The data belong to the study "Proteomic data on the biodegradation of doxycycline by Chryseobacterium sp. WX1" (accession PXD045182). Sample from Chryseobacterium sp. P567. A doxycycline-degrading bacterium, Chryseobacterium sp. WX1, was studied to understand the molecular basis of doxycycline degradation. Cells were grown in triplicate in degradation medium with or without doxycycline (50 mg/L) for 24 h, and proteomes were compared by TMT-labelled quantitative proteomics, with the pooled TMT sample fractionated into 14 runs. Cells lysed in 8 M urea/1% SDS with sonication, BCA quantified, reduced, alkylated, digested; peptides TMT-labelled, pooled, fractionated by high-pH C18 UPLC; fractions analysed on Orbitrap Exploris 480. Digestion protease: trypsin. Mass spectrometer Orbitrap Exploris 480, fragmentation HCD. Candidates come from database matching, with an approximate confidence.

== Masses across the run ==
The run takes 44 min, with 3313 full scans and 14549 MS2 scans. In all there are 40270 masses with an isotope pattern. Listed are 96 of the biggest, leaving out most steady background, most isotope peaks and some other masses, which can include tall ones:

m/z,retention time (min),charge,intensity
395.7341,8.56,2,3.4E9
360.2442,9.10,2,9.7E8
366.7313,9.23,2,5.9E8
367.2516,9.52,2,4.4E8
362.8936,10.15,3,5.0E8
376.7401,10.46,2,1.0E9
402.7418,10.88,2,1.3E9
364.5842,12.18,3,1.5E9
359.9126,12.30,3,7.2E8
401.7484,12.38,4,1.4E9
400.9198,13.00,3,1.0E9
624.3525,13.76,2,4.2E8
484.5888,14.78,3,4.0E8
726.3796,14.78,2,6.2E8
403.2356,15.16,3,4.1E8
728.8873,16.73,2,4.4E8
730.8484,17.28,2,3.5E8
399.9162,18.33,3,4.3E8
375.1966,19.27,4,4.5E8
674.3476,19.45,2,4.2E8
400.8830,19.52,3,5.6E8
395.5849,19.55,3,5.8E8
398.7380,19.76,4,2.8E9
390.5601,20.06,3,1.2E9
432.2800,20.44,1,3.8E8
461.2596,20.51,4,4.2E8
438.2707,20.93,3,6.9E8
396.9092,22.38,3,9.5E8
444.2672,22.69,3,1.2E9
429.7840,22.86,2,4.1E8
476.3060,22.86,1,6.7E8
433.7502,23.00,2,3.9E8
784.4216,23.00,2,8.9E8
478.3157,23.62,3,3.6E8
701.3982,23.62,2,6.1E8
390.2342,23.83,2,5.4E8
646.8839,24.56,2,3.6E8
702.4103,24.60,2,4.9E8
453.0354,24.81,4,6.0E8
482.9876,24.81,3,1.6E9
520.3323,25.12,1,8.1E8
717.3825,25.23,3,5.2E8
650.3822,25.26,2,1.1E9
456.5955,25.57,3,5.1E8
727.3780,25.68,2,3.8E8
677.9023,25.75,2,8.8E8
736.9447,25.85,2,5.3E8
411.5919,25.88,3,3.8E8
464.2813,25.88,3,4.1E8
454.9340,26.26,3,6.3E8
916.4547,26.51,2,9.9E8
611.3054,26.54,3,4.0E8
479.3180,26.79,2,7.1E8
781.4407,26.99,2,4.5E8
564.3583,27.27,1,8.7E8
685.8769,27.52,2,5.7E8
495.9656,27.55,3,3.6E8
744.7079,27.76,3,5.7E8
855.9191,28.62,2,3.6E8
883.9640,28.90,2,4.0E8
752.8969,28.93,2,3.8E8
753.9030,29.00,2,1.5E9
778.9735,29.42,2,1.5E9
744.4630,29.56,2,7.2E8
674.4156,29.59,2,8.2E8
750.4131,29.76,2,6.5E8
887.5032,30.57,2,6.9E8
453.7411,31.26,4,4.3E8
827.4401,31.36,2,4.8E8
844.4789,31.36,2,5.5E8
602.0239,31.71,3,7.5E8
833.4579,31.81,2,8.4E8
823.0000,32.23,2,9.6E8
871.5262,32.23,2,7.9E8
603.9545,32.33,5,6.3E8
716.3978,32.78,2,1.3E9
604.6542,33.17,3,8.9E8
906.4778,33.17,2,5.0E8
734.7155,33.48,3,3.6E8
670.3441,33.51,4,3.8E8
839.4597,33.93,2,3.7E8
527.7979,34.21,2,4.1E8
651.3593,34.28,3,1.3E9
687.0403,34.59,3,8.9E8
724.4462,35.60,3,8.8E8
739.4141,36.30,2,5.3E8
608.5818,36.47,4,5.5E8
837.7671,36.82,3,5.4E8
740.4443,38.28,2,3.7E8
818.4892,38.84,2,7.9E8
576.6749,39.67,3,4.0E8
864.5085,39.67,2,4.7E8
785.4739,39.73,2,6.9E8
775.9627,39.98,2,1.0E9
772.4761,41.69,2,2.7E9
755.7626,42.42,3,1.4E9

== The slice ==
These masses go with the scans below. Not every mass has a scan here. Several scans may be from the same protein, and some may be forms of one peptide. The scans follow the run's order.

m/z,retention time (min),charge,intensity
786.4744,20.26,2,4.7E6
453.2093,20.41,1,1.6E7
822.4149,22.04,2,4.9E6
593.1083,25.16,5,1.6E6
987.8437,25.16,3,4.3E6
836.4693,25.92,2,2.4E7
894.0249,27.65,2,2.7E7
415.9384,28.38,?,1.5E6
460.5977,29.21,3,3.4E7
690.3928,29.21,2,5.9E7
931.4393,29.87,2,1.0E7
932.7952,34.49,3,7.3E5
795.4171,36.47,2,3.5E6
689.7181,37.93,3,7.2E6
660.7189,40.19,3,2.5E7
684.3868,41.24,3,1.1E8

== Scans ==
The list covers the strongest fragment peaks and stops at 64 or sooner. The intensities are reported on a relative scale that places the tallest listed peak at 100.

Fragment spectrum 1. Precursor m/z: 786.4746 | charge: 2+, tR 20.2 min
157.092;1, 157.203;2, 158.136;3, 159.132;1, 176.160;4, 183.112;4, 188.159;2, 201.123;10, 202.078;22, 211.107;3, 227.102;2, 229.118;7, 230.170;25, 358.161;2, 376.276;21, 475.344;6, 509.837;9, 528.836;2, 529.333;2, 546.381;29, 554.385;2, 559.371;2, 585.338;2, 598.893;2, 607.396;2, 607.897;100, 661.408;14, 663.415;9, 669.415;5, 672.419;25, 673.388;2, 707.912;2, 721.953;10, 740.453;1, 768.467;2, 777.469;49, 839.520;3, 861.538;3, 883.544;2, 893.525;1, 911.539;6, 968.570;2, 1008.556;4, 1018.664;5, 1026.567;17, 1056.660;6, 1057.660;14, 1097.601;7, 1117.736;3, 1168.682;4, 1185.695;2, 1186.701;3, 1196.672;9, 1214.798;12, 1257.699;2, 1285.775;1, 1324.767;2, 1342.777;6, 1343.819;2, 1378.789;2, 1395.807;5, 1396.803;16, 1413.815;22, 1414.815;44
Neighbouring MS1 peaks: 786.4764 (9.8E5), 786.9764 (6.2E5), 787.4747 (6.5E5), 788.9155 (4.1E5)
Rank 1: EVEPVK[+229.1629]DAVK[+229.1629]
Match confidence: 99%
Alternatives: none
Marked peaks: [(376.276, "y1"), (475.344, "y2"), (546.381, "y3"), (661.408, "y4"), (1018.664, "y5"), (509.837, "y5(2+)"), (1117.736, "y6"), (559.371, "y6(2+)"), (607.897, "y7(2+)"), (1343.819, "y8"), (672.419, "y8(2+)"), (721.953, "y9(2+)"), (229.118, "b2"), (358.161, "b3"), (911.539, "b6"), (1026.567, "b7"), (1097.601, "b8"), (1196.672, "b9"), (598.893, "y7-18(2+)"), (663.415, "y8-18(2+)"), (211.107, "b2-18"), (893.525, "b6-18"), (1008.556, "b7-18"), (201.123, "a2"), (883.544, "a6"), (1168.682, "a9"), (777.469, "prec-18(2+)"), (227.102, "internal-EP"), (554.385, "internal-PVK[+229.1629]"), (669.415, "internal-PVK[+229.1629]D"), (740.453, "internal-PVK[+229.1629]DA"), (839.520, "internal-PVK[+229.1629]DAV"), (230.170, "whole tag")]

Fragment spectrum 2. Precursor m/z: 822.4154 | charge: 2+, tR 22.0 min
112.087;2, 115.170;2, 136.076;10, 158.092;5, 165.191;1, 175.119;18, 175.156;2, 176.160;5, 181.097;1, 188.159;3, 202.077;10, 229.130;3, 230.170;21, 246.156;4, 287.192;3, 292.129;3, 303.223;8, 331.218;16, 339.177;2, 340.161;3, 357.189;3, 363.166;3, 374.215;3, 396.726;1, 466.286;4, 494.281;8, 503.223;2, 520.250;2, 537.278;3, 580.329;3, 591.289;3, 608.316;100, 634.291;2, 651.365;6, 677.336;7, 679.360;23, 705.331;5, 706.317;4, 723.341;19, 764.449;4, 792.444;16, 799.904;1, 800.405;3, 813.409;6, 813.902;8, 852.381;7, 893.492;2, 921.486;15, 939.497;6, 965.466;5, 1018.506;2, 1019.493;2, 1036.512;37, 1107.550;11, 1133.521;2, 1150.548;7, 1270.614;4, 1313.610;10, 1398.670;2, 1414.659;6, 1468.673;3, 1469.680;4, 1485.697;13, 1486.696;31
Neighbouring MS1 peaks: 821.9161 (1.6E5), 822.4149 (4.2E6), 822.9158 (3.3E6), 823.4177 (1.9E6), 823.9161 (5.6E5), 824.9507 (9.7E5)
Rank 1: [+229.1629]-TYNAIEN[+0.9840]AYQAR
Match confidence: 95%
Alternatives: none
Marked peaks: [(175.119, "y1"), (246.156, "y2"), (374.215, "y3"), (537.278, "y4"), (723.341, "y6"), (852.381, "y7"), (965.466, "y8"), (1150.548, "y10"), (1313.610, "y11"), (331.218, "b1"), (494.281, "b2"), (679.360, "b4"), (792.444, "b5"), (921.486, "b6"), (1036.512, "b7"), (1107.550, "b8"), (1270.614, "b9"), (1398.670, "b10"), (158.092, "y1-17"), (229.130, "y2-17"), (357.189, "y3-17"), (520.250, "y4-17"), (706.317, "y6-17"), (1133.521, "y10-17"), (1018.506, "b7-18"), (1019.493, "b7-17"), (303.223, "a1"), (466.286, "a2"), (580.329, "a3"), (651.365, "a4"), (764.449, "a5"), (893.492, "a6"), (813.409, "prec-18(2+)"), (813.902, "prec-17(2+)"), (292.129, "internal-YQ"), (363.166, "internal-AYQ"), (112.087, "imm(R-17)"), (136.076, "imm(Y)"), (230.170, "whole tag")]

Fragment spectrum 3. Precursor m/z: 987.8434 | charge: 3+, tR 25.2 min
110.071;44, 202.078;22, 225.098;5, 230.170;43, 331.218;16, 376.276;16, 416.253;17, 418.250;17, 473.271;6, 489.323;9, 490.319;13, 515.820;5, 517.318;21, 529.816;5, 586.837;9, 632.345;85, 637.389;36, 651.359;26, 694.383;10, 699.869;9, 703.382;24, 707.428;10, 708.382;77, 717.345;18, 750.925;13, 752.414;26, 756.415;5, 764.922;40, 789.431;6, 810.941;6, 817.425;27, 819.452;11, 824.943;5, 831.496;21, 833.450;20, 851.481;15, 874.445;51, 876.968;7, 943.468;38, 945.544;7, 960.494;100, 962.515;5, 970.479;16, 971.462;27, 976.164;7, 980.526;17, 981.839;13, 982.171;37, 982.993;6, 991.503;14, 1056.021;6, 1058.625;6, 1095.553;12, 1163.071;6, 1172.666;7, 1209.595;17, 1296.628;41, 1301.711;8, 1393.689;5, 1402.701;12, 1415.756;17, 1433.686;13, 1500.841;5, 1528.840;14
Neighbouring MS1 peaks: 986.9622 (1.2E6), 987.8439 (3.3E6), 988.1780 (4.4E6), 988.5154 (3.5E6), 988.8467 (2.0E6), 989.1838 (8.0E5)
Rank 1: [+229.1629]-K[+229.1629]EDNINENLHSNDEVDFNK[+229.1629]
Match confidence: 99%
Alternatives: none
Marked peaks: [(376.276, "y1"), (490.319, "y2"), (637.389, "y3"), (752.414, "y4"), (851.481, "y5"), (980.526, "y6"), (1095.553, "y7"), (1209.595, "y8"), (1296.628, "y9"), (1433.686, "y10"), (717.345, "y10(2+)"), (831.496, "b3"), (416.253, "b3(2+)"), (945.544, "b4"), (473.271, "b4(2+)"), (1058.625, "b5"), (529.816, "b5(2+)"), (1172.666, "b6"), (586.837, "b6(2+)"), (1301.711, "b7"), (651.359, "b7(2+)"), (1415.756, "b8"), (708.382, "b8(2+)"), (1528.840, "b9"), (764.922, "b9(2+)"), (833.450, "b10(2+)"), (876.968, "b11(2+)"), (991.503, "b13(2+)"), (1056.021, "b14(2+)"), (1163.071, "b16(2+)"), (962.515, "y6-18"), (699.869, "b8-17(2+)"), (756.415, "b9-17(2+)"), (824.943, "b10-17(2+)"), (982.993, "b13-17(2+)"), (1500.841, "a9"), (981.839, "prec-18(3+)"), (982.171, "prec-17(3+)"), (225.098, "internal-HS"), (110.071, "imm(H)"), (230.170, "whole tag")]

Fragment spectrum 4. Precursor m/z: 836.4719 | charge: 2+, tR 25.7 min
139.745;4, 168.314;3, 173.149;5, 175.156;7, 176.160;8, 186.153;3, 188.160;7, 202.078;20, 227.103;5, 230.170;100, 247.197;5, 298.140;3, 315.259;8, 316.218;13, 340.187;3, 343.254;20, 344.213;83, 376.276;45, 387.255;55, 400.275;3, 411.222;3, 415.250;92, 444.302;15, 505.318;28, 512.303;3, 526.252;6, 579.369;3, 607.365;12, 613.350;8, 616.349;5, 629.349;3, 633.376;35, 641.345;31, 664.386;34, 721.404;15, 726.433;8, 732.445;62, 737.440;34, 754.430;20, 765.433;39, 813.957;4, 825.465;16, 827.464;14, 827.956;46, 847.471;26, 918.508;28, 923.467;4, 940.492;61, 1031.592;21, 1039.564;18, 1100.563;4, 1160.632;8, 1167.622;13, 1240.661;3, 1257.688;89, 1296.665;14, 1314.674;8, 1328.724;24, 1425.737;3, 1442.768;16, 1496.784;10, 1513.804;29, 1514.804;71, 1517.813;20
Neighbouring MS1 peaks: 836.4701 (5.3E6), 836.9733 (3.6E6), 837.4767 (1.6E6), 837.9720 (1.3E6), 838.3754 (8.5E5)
Rank 1: [+229.1629]-NAPELADVQEK[+229.1629]
Match confidence: 99%
Alternatives: none
Marked peaks: [(376.276, "y1"), (505.318, "y2"), (633.376, "y3"), (732.445, "y4"), (847.471, "y5"), (918.508, "y6"), (1031.592, "y7"), (1160.632, "y8"), (1257.688, "y9"), (629.349, "y9(2+)"), (1328.724, "y10"), (344.213, "b1"), (415.250, "b2"), (512.303, "b3"), (641.345, "b4"), (754.430, "b5"), (825.465, "b6"), (940.492, "b7"), (1039.564, "b8"), (1167.622, "b9"), (1296.665, "b10"), (616.349, "y3-17"), (1240.661, "y9-17"), (923.467, "b7-17"), (316.218, "a1"), (387.255, "a2"), (613.350, "a4"), (726.433, "a5"), (827.464, "prec-18(2+)"), (827.956, "prec-17(2+)"), (227.103, "internal-PE"), (298.140, "internal-APE"), (340.187, "internal-PEL"), (411.222, "internal-APEL"), (526.252, "internal-PELAD"), (230.170, "whole tag")]

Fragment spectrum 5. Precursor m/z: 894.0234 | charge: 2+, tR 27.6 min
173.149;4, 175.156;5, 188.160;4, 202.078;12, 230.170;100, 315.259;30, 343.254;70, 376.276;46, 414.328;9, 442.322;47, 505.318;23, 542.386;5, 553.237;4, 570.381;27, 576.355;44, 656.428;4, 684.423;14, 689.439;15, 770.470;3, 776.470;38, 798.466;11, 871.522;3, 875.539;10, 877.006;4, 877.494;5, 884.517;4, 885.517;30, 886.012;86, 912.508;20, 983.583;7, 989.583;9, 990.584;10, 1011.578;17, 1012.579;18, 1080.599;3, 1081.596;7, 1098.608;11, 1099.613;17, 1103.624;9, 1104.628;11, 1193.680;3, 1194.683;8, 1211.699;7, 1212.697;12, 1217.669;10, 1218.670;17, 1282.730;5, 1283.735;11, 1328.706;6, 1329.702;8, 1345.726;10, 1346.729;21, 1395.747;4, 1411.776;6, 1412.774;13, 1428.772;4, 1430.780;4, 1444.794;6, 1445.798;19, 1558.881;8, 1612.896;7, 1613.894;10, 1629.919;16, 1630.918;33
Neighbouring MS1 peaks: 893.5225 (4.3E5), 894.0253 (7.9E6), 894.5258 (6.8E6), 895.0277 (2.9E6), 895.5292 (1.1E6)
Rank 1: [+229.1629]-LVQNNNVSIAEK[+229.1629]
Match confidence: 99%
Alternatives: none
Marked peaks: [(376.276, "y1"), (505.318, "y2"), (576.355, "y3"), (689.439, "y4"), (776.470, "y5"), (875.539, "y6"), (989.583, "y7"), (1103.624, "y8"), (1217.669, "y9"), (1345.726, "y10"), (1444.794, "y11"), (343.254, "b1"), (442.322, "b2"), (570.381, "b3"), (684.423, "b4"), (798.466, "b5"), (912.508, "b6"), (1011.578, "b7"), (1098.608, "b8"), (1211.699, "b9"), (1282.730, "b10"), (1411.776, "b11"), (1328.706, "y10-17"), (1080.599, "b8-18"), (1193.680, "b9-18"), (315.259, "a1"), (414.328, "a2"), (542.386, "a3"), (656.428, "a4"), (770.470, "a5"), (884.517, "a6"), (983.583, "a7"), (885.517, "prec-17(2+)"), (230.170, "whole tag"), (990.584, "y7+i"), (1012.579, "b7+i"), (1104.628, "y8+i"), (1329.702, "y10-17+i")]

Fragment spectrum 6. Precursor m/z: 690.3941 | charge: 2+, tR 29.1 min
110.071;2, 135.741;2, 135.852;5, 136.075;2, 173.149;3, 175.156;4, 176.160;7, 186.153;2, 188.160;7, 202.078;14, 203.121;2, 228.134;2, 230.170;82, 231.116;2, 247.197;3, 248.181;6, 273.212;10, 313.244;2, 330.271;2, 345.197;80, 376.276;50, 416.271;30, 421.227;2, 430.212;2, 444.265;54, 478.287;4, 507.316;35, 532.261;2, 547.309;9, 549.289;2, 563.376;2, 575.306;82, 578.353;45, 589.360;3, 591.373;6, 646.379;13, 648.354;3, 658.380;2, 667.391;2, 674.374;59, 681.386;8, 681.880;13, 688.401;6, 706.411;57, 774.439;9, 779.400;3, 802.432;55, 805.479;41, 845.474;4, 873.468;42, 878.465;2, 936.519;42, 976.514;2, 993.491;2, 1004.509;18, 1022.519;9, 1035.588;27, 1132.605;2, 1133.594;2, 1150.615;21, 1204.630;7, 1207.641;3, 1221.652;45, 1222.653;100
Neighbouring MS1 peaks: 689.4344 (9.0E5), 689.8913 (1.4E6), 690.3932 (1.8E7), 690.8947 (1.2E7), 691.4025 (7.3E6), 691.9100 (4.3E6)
Rank 1: [+229.1629]-DVMVQAMK[+229.1629]
Match confidence: 99%
Alternatives: none
Marked peaks: [(376.276, "y1"), (507.316, "y2"), (578.353, "y3"), (706.411, "y4"), (805.479, "y5"), (936.519, "y6"), (1035.588, "y7"), (345.197, "b1"), (444.265, "b2"), (575.306, "b3"), (674.374, "b4"), (802.432, "b5"), (873.468, "b6"), (1004.509, "b7"), (688.401, "y4-18"), (416.271, "a2"), (547.309, "a3"), (646.379, "a4"), (774.439, "a5"), (845.474, "a6"), (976.514, "a7"), (681.386, "prec-18(2+)"), (681.880, "prec-17(2+)"), (203.121, "internal-VM-28"), (228.134, "internal-VQ"), (231.116, "internal-VM"), (430.212, "internal-MVQA"), (230.170, "whole tag")]

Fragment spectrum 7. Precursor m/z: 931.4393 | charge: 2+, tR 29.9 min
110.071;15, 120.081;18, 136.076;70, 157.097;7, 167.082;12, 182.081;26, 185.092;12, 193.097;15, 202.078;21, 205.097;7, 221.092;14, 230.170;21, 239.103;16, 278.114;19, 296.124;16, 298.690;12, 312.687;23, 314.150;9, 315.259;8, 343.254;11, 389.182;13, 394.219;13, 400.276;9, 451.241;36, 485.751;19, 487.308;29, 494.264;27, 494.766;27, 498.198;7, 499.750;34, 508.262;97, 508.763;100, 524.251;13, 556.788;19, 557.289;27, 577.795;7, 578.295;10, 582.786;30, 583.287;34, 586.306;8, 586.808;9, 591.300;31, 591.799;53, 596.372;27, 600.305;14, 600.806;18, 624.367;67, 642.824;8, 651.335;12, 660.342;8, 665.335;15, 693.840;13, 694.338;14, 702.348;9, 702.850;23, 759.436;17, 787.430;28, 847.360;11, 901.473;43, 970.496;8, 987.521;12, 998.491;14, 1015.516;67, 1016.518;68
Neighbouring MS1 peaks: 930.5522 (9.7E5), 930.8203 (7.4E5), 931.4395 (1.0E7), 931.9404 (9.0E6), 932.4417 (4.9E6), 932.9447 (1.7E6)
Rank 1: [+229.1629]-IGSHYNNPSFGYGGY
Match confidence: 99%
Alternatives: none
Marked peaks: [(182.081, "y1"), (239.103, "y2"), (296.124, "y3"), (847.360, "y8"), (343.254, "b1"), (400.276, "b2"), (487.308, "b3"), (624.367, "b4"), (787.430, "b5"), (901.473, "b6"), (1015.516, "b7"), (508.262, "b7(2+)"), (556.788, "b8(2+)"), (600.305, "b9(2+)"), (702.348, "b11(2+)"), (221.092, "y2-18"), (278.114, "y3-18"), (998.491, "b7-17"), (499.750, "b7-17(2+)"), (591.300, "b9-18(2+)"), (693.840, "b11-17(2+)"), (315.259, "a1"), (596.372, "a4"), (759.436, "a5"), (987.521, "a7"), (157.097, "internal-PS-28"), (167.082, "internal-PS-18"), (185.092, "internal-PS"), (205.097, "internal-FG"), (389.182, "internal-PSFG"), (110.071, "imm(H)"), (120.081, "imm(F)"), (136.076, "imm(Y)"), (230.170, "whole tag"), (508.763, "b7(2+)+i"), (600.806, "b9(2+)+i"), (694.338, "b11-17(2+)+i"), (1016.518, "b7+i")]

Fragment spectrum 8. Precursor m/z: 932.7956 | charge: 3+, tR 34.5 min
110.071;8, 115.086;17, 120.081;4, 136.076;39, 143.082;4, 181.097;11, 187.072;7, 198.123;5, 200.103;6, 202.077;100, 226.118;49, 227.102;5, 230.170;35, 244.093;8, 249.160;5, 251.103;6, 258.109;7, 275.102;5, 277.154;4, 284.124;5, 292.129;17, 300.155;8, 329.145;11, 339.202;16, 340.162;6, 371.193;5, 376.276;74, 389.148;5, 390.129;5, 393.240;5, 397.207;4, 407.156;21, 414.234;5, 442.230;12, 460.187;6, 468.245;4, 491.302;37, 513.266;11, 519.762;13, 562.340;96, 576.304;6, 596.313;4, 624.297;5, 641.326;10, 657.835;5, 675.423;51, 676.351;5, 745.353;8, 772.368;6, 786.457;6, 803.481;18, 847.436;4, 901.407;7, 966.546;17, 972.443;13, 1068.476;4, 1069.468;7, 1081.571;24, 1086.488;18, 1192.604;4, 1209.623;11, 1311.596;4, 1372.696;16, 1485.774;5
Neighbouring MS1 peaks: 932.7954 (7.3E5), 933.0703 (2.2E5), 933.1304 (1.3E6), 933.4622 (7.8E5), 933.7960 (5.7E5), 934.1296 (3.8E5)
Rank 1: AAGELAQMEANPQIYQDYQIADK[+229.1629]
Match confidence: 99%
Alternatives: none
Marked peaks: [(376.276, "y1"), (491.302, "y2"), (562.340, "y3"), (675.423, "y4"), (803.481, "y5"), (966.546, "y6"), (1081.571, "y7"), (1209.623, "y8"), (1372.696, "y9"), (1485.774, "y10"), (143.082, "b2"), (200.103, "b3"), (329.145, "b4"), (442.230, "b5"), (513.266, "b6"), (641.326, "b7"), (772.368, "b8"), (901.407, "b9"), (972.443, "b10"), (1086.488, "b11"), (1311.596, "b13"), (786.457, "y5-17"), (393.240, "y5-18(2+)"), (1192.604, "y8-17"), (596.313, "y8-18(2+)"), (847.436, "y12-17(2+)"), (624.297, "b7-17"), (1068.476, "b11-18"), (1069.468, "b11-17"), (115.086, "a2"), (414.234, "a5"), (187.072, "internal-GE"), (198.123, "internal-PQ-28"), (226.118, "internal-PQ"), (244.093, "internal-QD"), (249.160, "internal-IY-28"), (258.109, "internal-AGE"), (277.154, "internal-IY"), (292.129, "internal-YQ"), (300.155, "internal-GEL"), (339.202, "internal-PQI"), (340.162, "internal-NPQ"), (371.193, "internal-AGEL"), (389.148, "internal-QME"), (407.156, "internal-YQD"), (460.187, "internal-AQME"), (745.353, "internal-PQIYQD"), (136.076, "imm(Y)"), (230.170, "whole tag")]

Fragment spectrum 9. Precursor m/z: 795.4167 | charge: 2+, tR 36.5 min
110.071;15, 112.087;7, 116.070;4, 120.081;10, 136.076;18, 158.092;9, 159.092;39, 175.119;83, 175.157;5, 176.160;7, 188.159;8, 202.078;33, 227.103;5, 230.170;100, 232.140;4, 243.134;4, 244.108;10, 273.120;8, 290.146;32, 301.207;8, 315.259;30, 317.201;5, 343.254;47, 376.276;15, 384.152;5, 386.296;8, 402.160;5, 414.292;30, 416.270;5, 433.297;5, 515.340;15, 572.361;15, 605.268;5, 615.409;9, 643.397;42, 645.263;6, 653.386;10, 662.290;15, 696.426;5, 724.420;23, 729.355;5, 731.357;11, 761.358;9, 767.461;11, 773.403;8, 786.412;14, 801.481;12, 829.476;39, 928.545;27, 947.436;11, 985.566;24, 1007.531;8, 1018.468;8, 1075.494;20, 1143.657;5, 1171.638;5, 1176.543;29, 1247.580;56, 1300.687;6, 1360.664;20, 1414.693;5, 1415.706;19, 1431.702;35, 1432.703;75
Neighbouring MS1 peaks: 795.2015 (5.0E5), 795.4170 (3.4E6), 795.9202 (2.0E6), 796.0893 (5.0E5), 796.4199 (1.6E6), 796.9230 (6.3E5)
Rank 1: [+229.1629]-LATGAWVGWEDR
Match confidence: 99%
Alternatives: none
Marked peaks: [(175.119, "y1"), (290.146, "y2"), (605.268, "y4"), (662.290, "y5"), (761.358, "y6"), (947.436, "y7"), (1018.468, "y8"), (1075.494, "y9"), (1176.543, "y10"), (1247.580, "y11"), (343.254, "b1"), (414.292, "b2"), (515.340, "b3"), (572.361, "b4"), (643.397, "b5"), (829.476, "b6"), (928.545, "b7"), (985.566, "b8"), (1171.638, "b9"), (1300.687, "b10"), (1415.706, "b11"), (158.092, "y1-17"), (273.120, "y2-17"), (402.160, "y3-17"), (645.263, "y5-17"), (315.259, "a1"), (386.296, "a2"), (801.481, "a6"), (1143.657, "a9"), (786.412, "prec-18(2+)"), (244.108, "internal-GW"), (112.087, "imm(R-17)"), (159.092, "imm(W)"), (230.170, "whole tag")]

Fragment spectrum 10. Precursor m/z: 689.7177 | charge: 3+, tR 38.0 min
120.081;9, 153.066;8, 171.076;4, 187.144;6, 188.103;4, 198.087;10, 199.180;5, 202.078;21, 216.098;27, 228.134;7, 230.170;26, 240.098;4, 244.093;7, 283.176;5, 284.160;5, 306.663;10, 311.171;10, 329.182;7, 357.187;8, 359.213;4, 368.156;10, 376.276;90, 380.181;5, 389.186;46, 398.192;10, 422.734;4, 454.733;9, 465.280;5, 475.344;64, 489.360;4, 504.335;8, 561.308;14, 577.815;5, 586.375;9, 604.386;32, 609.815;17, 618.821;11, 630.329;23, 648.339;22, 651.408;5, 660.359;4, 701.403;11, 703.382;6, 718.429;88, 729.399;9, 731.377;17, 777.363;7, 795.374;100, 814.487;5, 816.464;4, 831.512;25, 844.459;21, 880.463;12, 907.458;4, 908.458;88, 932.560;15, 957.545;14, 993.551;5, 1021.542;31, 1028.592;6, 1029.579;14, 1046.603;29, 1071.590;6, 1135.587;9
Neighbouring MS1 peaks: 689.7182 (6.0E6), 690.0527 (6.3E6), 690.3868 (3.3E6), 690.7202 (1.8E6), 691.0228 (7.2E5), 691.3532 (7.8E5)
Rank 1: [+229.1629]-ETTSM[+15.9949]LINTLNEVK[+229.1629]
Match confidence: 99%
Alternatives: none
Marked peaks: [(376.276, "y1"), (475.344, "y2"), (604.386, "y3"), (718.429, "y4"), (831.512, "y5"), (932.560, "y6"), (1046.603, "y7"), (359.213, "b1"), (561.308, "b3"), (648.339, "b4"), (795.374, "b5"), (908.458, "b6"), (1021.542, "b7"), (1135.587, "b8"), (586.375, "y3-18"), (701.403, "y4-17"), (814.487, "y5-17"), (1028.592, "y7-18"), (1029.579, "y7-17"), (630.329, "b4-18"), (731.377, "b5-64"), (777.363, "b5-18"), (844.459, "b6-64"), (957.545, "b7-64"), (1071.590, "b8-64"), (880.463, "a6"), (993.551, "a7"), (188.103, "internal-NT-28"), (198.087, "internal-NT-18"), (216.098, "internal-NT"), (228.134, "internal-IN"), (244.093, "internal-NE"), (311.171, "internal-INT-18"), (329.182, "internal-INT"), (230.170, "whole tag")]

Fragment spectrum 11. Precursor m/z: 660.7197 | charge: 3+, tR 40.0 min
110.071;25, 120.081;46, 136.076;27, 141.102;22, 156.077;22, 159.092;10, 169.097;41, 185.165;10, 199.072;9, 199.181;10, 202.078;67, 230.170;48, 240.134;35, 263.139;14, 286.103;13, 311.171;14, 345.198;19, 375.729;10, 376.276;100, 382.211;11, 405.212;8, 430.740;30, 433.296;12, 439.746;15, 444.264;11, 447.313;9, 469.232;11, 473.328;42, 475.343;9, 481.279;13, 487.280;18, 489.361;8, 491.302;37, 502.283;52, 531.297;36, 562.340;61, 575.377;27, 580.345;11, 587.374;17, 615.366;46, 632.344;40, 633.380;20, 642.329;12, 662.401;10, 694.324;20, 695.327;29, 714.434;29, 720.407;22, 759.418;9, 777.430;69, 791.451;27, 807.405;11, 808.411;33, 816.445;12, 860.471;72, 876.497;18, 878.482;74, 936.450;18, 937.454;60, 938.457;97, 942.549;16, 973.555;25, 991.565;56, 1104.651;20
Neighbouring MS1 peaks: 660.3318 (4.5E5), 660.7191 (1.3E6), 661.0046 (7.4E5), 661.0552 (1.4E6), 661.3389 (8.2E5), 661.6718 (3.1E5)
Rank 1: [+229.1629]-VFVSESILVGSAADK[+229.1629]
Match confidence: 99%
Alternatives: none
Marked peaks: [(376.276, "y1"), (491.302, "y2"), (562.340, "y3"), (633.380, "y4"), (720.407, "y5"), (777.430, "y6"), (876.497, "y7"), (502.283, "y13(3+)"), (575.377, "b3"), (791.451, "b5"), (878.482, "b6"), (991.565, "b7"), (1104.651, "b8"), (615.366, "y4-18"), (759.418, "y6-18"), (860.471, "b6-18"), (973.555, "b7-18"), (120.081, "imm(F)"), (230.170, "whole tag")]

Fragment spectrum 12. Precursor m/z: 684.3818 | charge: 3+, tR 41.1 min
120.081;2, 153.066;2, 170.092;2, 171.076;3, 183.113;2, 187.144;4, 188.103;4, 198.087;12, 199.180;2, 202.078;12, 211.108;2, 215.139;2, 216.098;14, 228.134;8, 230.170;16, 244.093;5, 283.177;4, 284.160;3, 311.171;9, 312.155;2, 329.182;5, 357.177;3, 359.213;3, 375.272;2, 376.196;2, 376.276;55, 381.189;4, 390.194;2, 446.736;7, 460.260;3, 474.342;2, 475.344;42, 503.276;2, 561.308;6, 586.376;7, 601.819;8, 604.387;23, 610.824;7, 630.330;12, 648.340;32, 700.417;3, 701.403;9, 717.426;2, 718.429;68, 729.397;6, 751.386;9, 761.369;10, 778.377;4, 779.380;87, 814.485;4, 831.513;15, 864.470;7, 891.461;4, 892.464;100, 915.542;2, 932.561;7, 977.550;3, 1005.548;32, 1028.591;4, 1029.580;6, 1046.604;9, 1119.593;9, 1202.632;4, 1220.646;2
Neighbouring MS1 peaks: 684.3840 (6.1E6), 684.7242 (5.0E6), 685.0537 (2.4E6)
Against scan 10, the neutral mass is about 16.01 Da lighter. Recurring here: scan 10's b4, y1, y2, y3, y4, y5, y6 and y7. Moved by the same mass: scan 10's b5 to 779.380, b6 to 892.464, b7 to 1005.548, b8 to 1119.593.
Rank 1: [+229.1629]-ETTSMLINTLNEVK[+229.1629]
Match confidence: 90%
Alternatives: none
Marked peaks: [(376.276, "y1"), (475.344, "y2"), (604.387, "y3"), (718.429, "y4"), (831.513, "y5"), (932.561, "y6"), (1046.604, "y7"), (359.213, "b1"), (460.260, "b2"), (561.308, "b3"), (648.340, "b4"), (779.380, "b5"), (892.464, "b6"), (1005.548, "b7"), (1119.593, "b8"), (1220.646, "b9"), (586.376, "y3-18"), (700.417, "y4-18"), (701.403, "y4-17"), (814.485, "y5-17"), (915.542, "y6-17"), (1028.591, "y7-18"), (1029.580, "y7-17"), (630.330, "b4-18"), (761.369, "b5-18"), (1202.632, "b9-18"), (751.386, "a5"), (864.470, "a6"), (977.550, "a7"), (187.144, "internal-TL-28"), (188.103, "internal-NT-28"), (198.087, "internal-NT-18"), (215.139, "internal-TL"), (216.098, "internal-NT"), (228.134, "internal-IN"), (244.093, "internal-NE"), (311.171, "internal-INT-18"), (329.182, "internal-INT"), (357.177, "internal-LNE"), (230.170, "whole tag")]

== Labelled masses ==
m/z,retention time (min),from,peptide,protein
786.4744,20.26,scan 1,EVEPVK[+229.1629]DAVK[+229.1629],RNA ligase (ATP) (A0A411DPP0)
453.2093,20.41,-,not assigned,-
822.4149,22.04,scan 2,[+229.1629]-TYNAIEN[+0.9840]AYQAR,RNA ligase (ATP) (A0A411DPP0)
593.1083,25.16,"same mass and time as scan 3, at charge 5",[+229.1629]-K[+229.1629]EDNINENLHSNDEVDFNK[+229.1629],Peptidoglycan glycosyltransferase (A0A411DRK9)
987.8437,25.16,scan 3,[+229.1629]-K[+229.1629]EDNINENLHSNDEVDFNK[+229.1629],Peptidoglycan glycosyltransferase (A0A411DRK9)
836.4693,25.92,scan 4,[+229.1629]-NAPELADVQEK[+229.1629],UDP-glucose 6-dehydrogenase (A0A411DQY8)
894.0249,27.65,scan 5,[+229.1629]-LVQNNNVSIAEK[+229.1629],Toxic anion resistance protein (A0A411DU48)
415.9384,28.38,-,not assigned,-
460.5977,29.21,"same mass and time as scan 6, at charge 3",[+229.1629]-DVMVQAMK[+229.1629],Peptidoglycan glycosyltransferase (A0A411DRK9)
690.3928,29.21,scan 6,[+229.1629]-DVMVQAMK[+229.1629],Peptidoglycan glycosyltransferase (A0A411DRK9)
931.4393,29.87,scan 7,[+229.1629]-IGSHYNNPSFGYGGY,UDP-glucose 6-dehydrogenase (A0A411DQY8)
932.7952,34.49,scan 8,AAGELAQMEANPQIYQDYQIADK[+229.1629],Toxic anion resistance protein (A0A411DU48)
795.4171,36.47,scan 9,[+229.1629]-LATGAWVGWEDR,Peptidoglycan glycosyltransferase (A0A411DRK9)
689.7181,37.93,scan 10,[+229.1629]-ETTSM[+15.9949]LINTLNEVK[+229.1629],Toxic anion resistance protein (A0A411DU48)
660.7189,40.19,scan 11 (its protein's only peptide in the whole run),[+229.1629]-VFVSESILVGSAADK[+229.1629],Acyl-CoA--6-aminopenicillanic acid acyl-transferase (A0A411DU38) (rests on one peptide)
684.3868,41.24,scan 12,[+229.1629]-ETTSMLINTLNEVK[+229.1629],Toxic anion resistance protein (A0A411DU48)

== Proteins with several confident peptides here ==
- Scans 1 and 2: 2 peptides of RNA ligase (ATP) (EU348_14590, A0A411DPP0, Chryseobacterium indologenes). These scans cover residues 5-16 and 112-121 of its 338 residues.
- Scans 3, 6 and 9: 3 peptides of Peptidoglycan glycosyltransferase (EU348_18195, A0A411DRK9, Chryseobacterium indologenes). These scans cover residues 375-382, 673-684 and 774-792 of its 792 residues.
- Scans 4 and 7: 2 peptides of UDP-glucose 6-dehydrogenase (EU348_16745, A0A411DQY8, Chryseobacterium indologenes). These scans cover residues 238-252 and 368-378 of its 388 residues.
- Scans 5, 8, 10 and 12: 3 peptides of Toxic anion resistance protein (EU348_14695, A0A411DU48, Chryseobacterium indologenes). These scans cover residues 187-209, 239-250 and 323-336 of its 366 residues.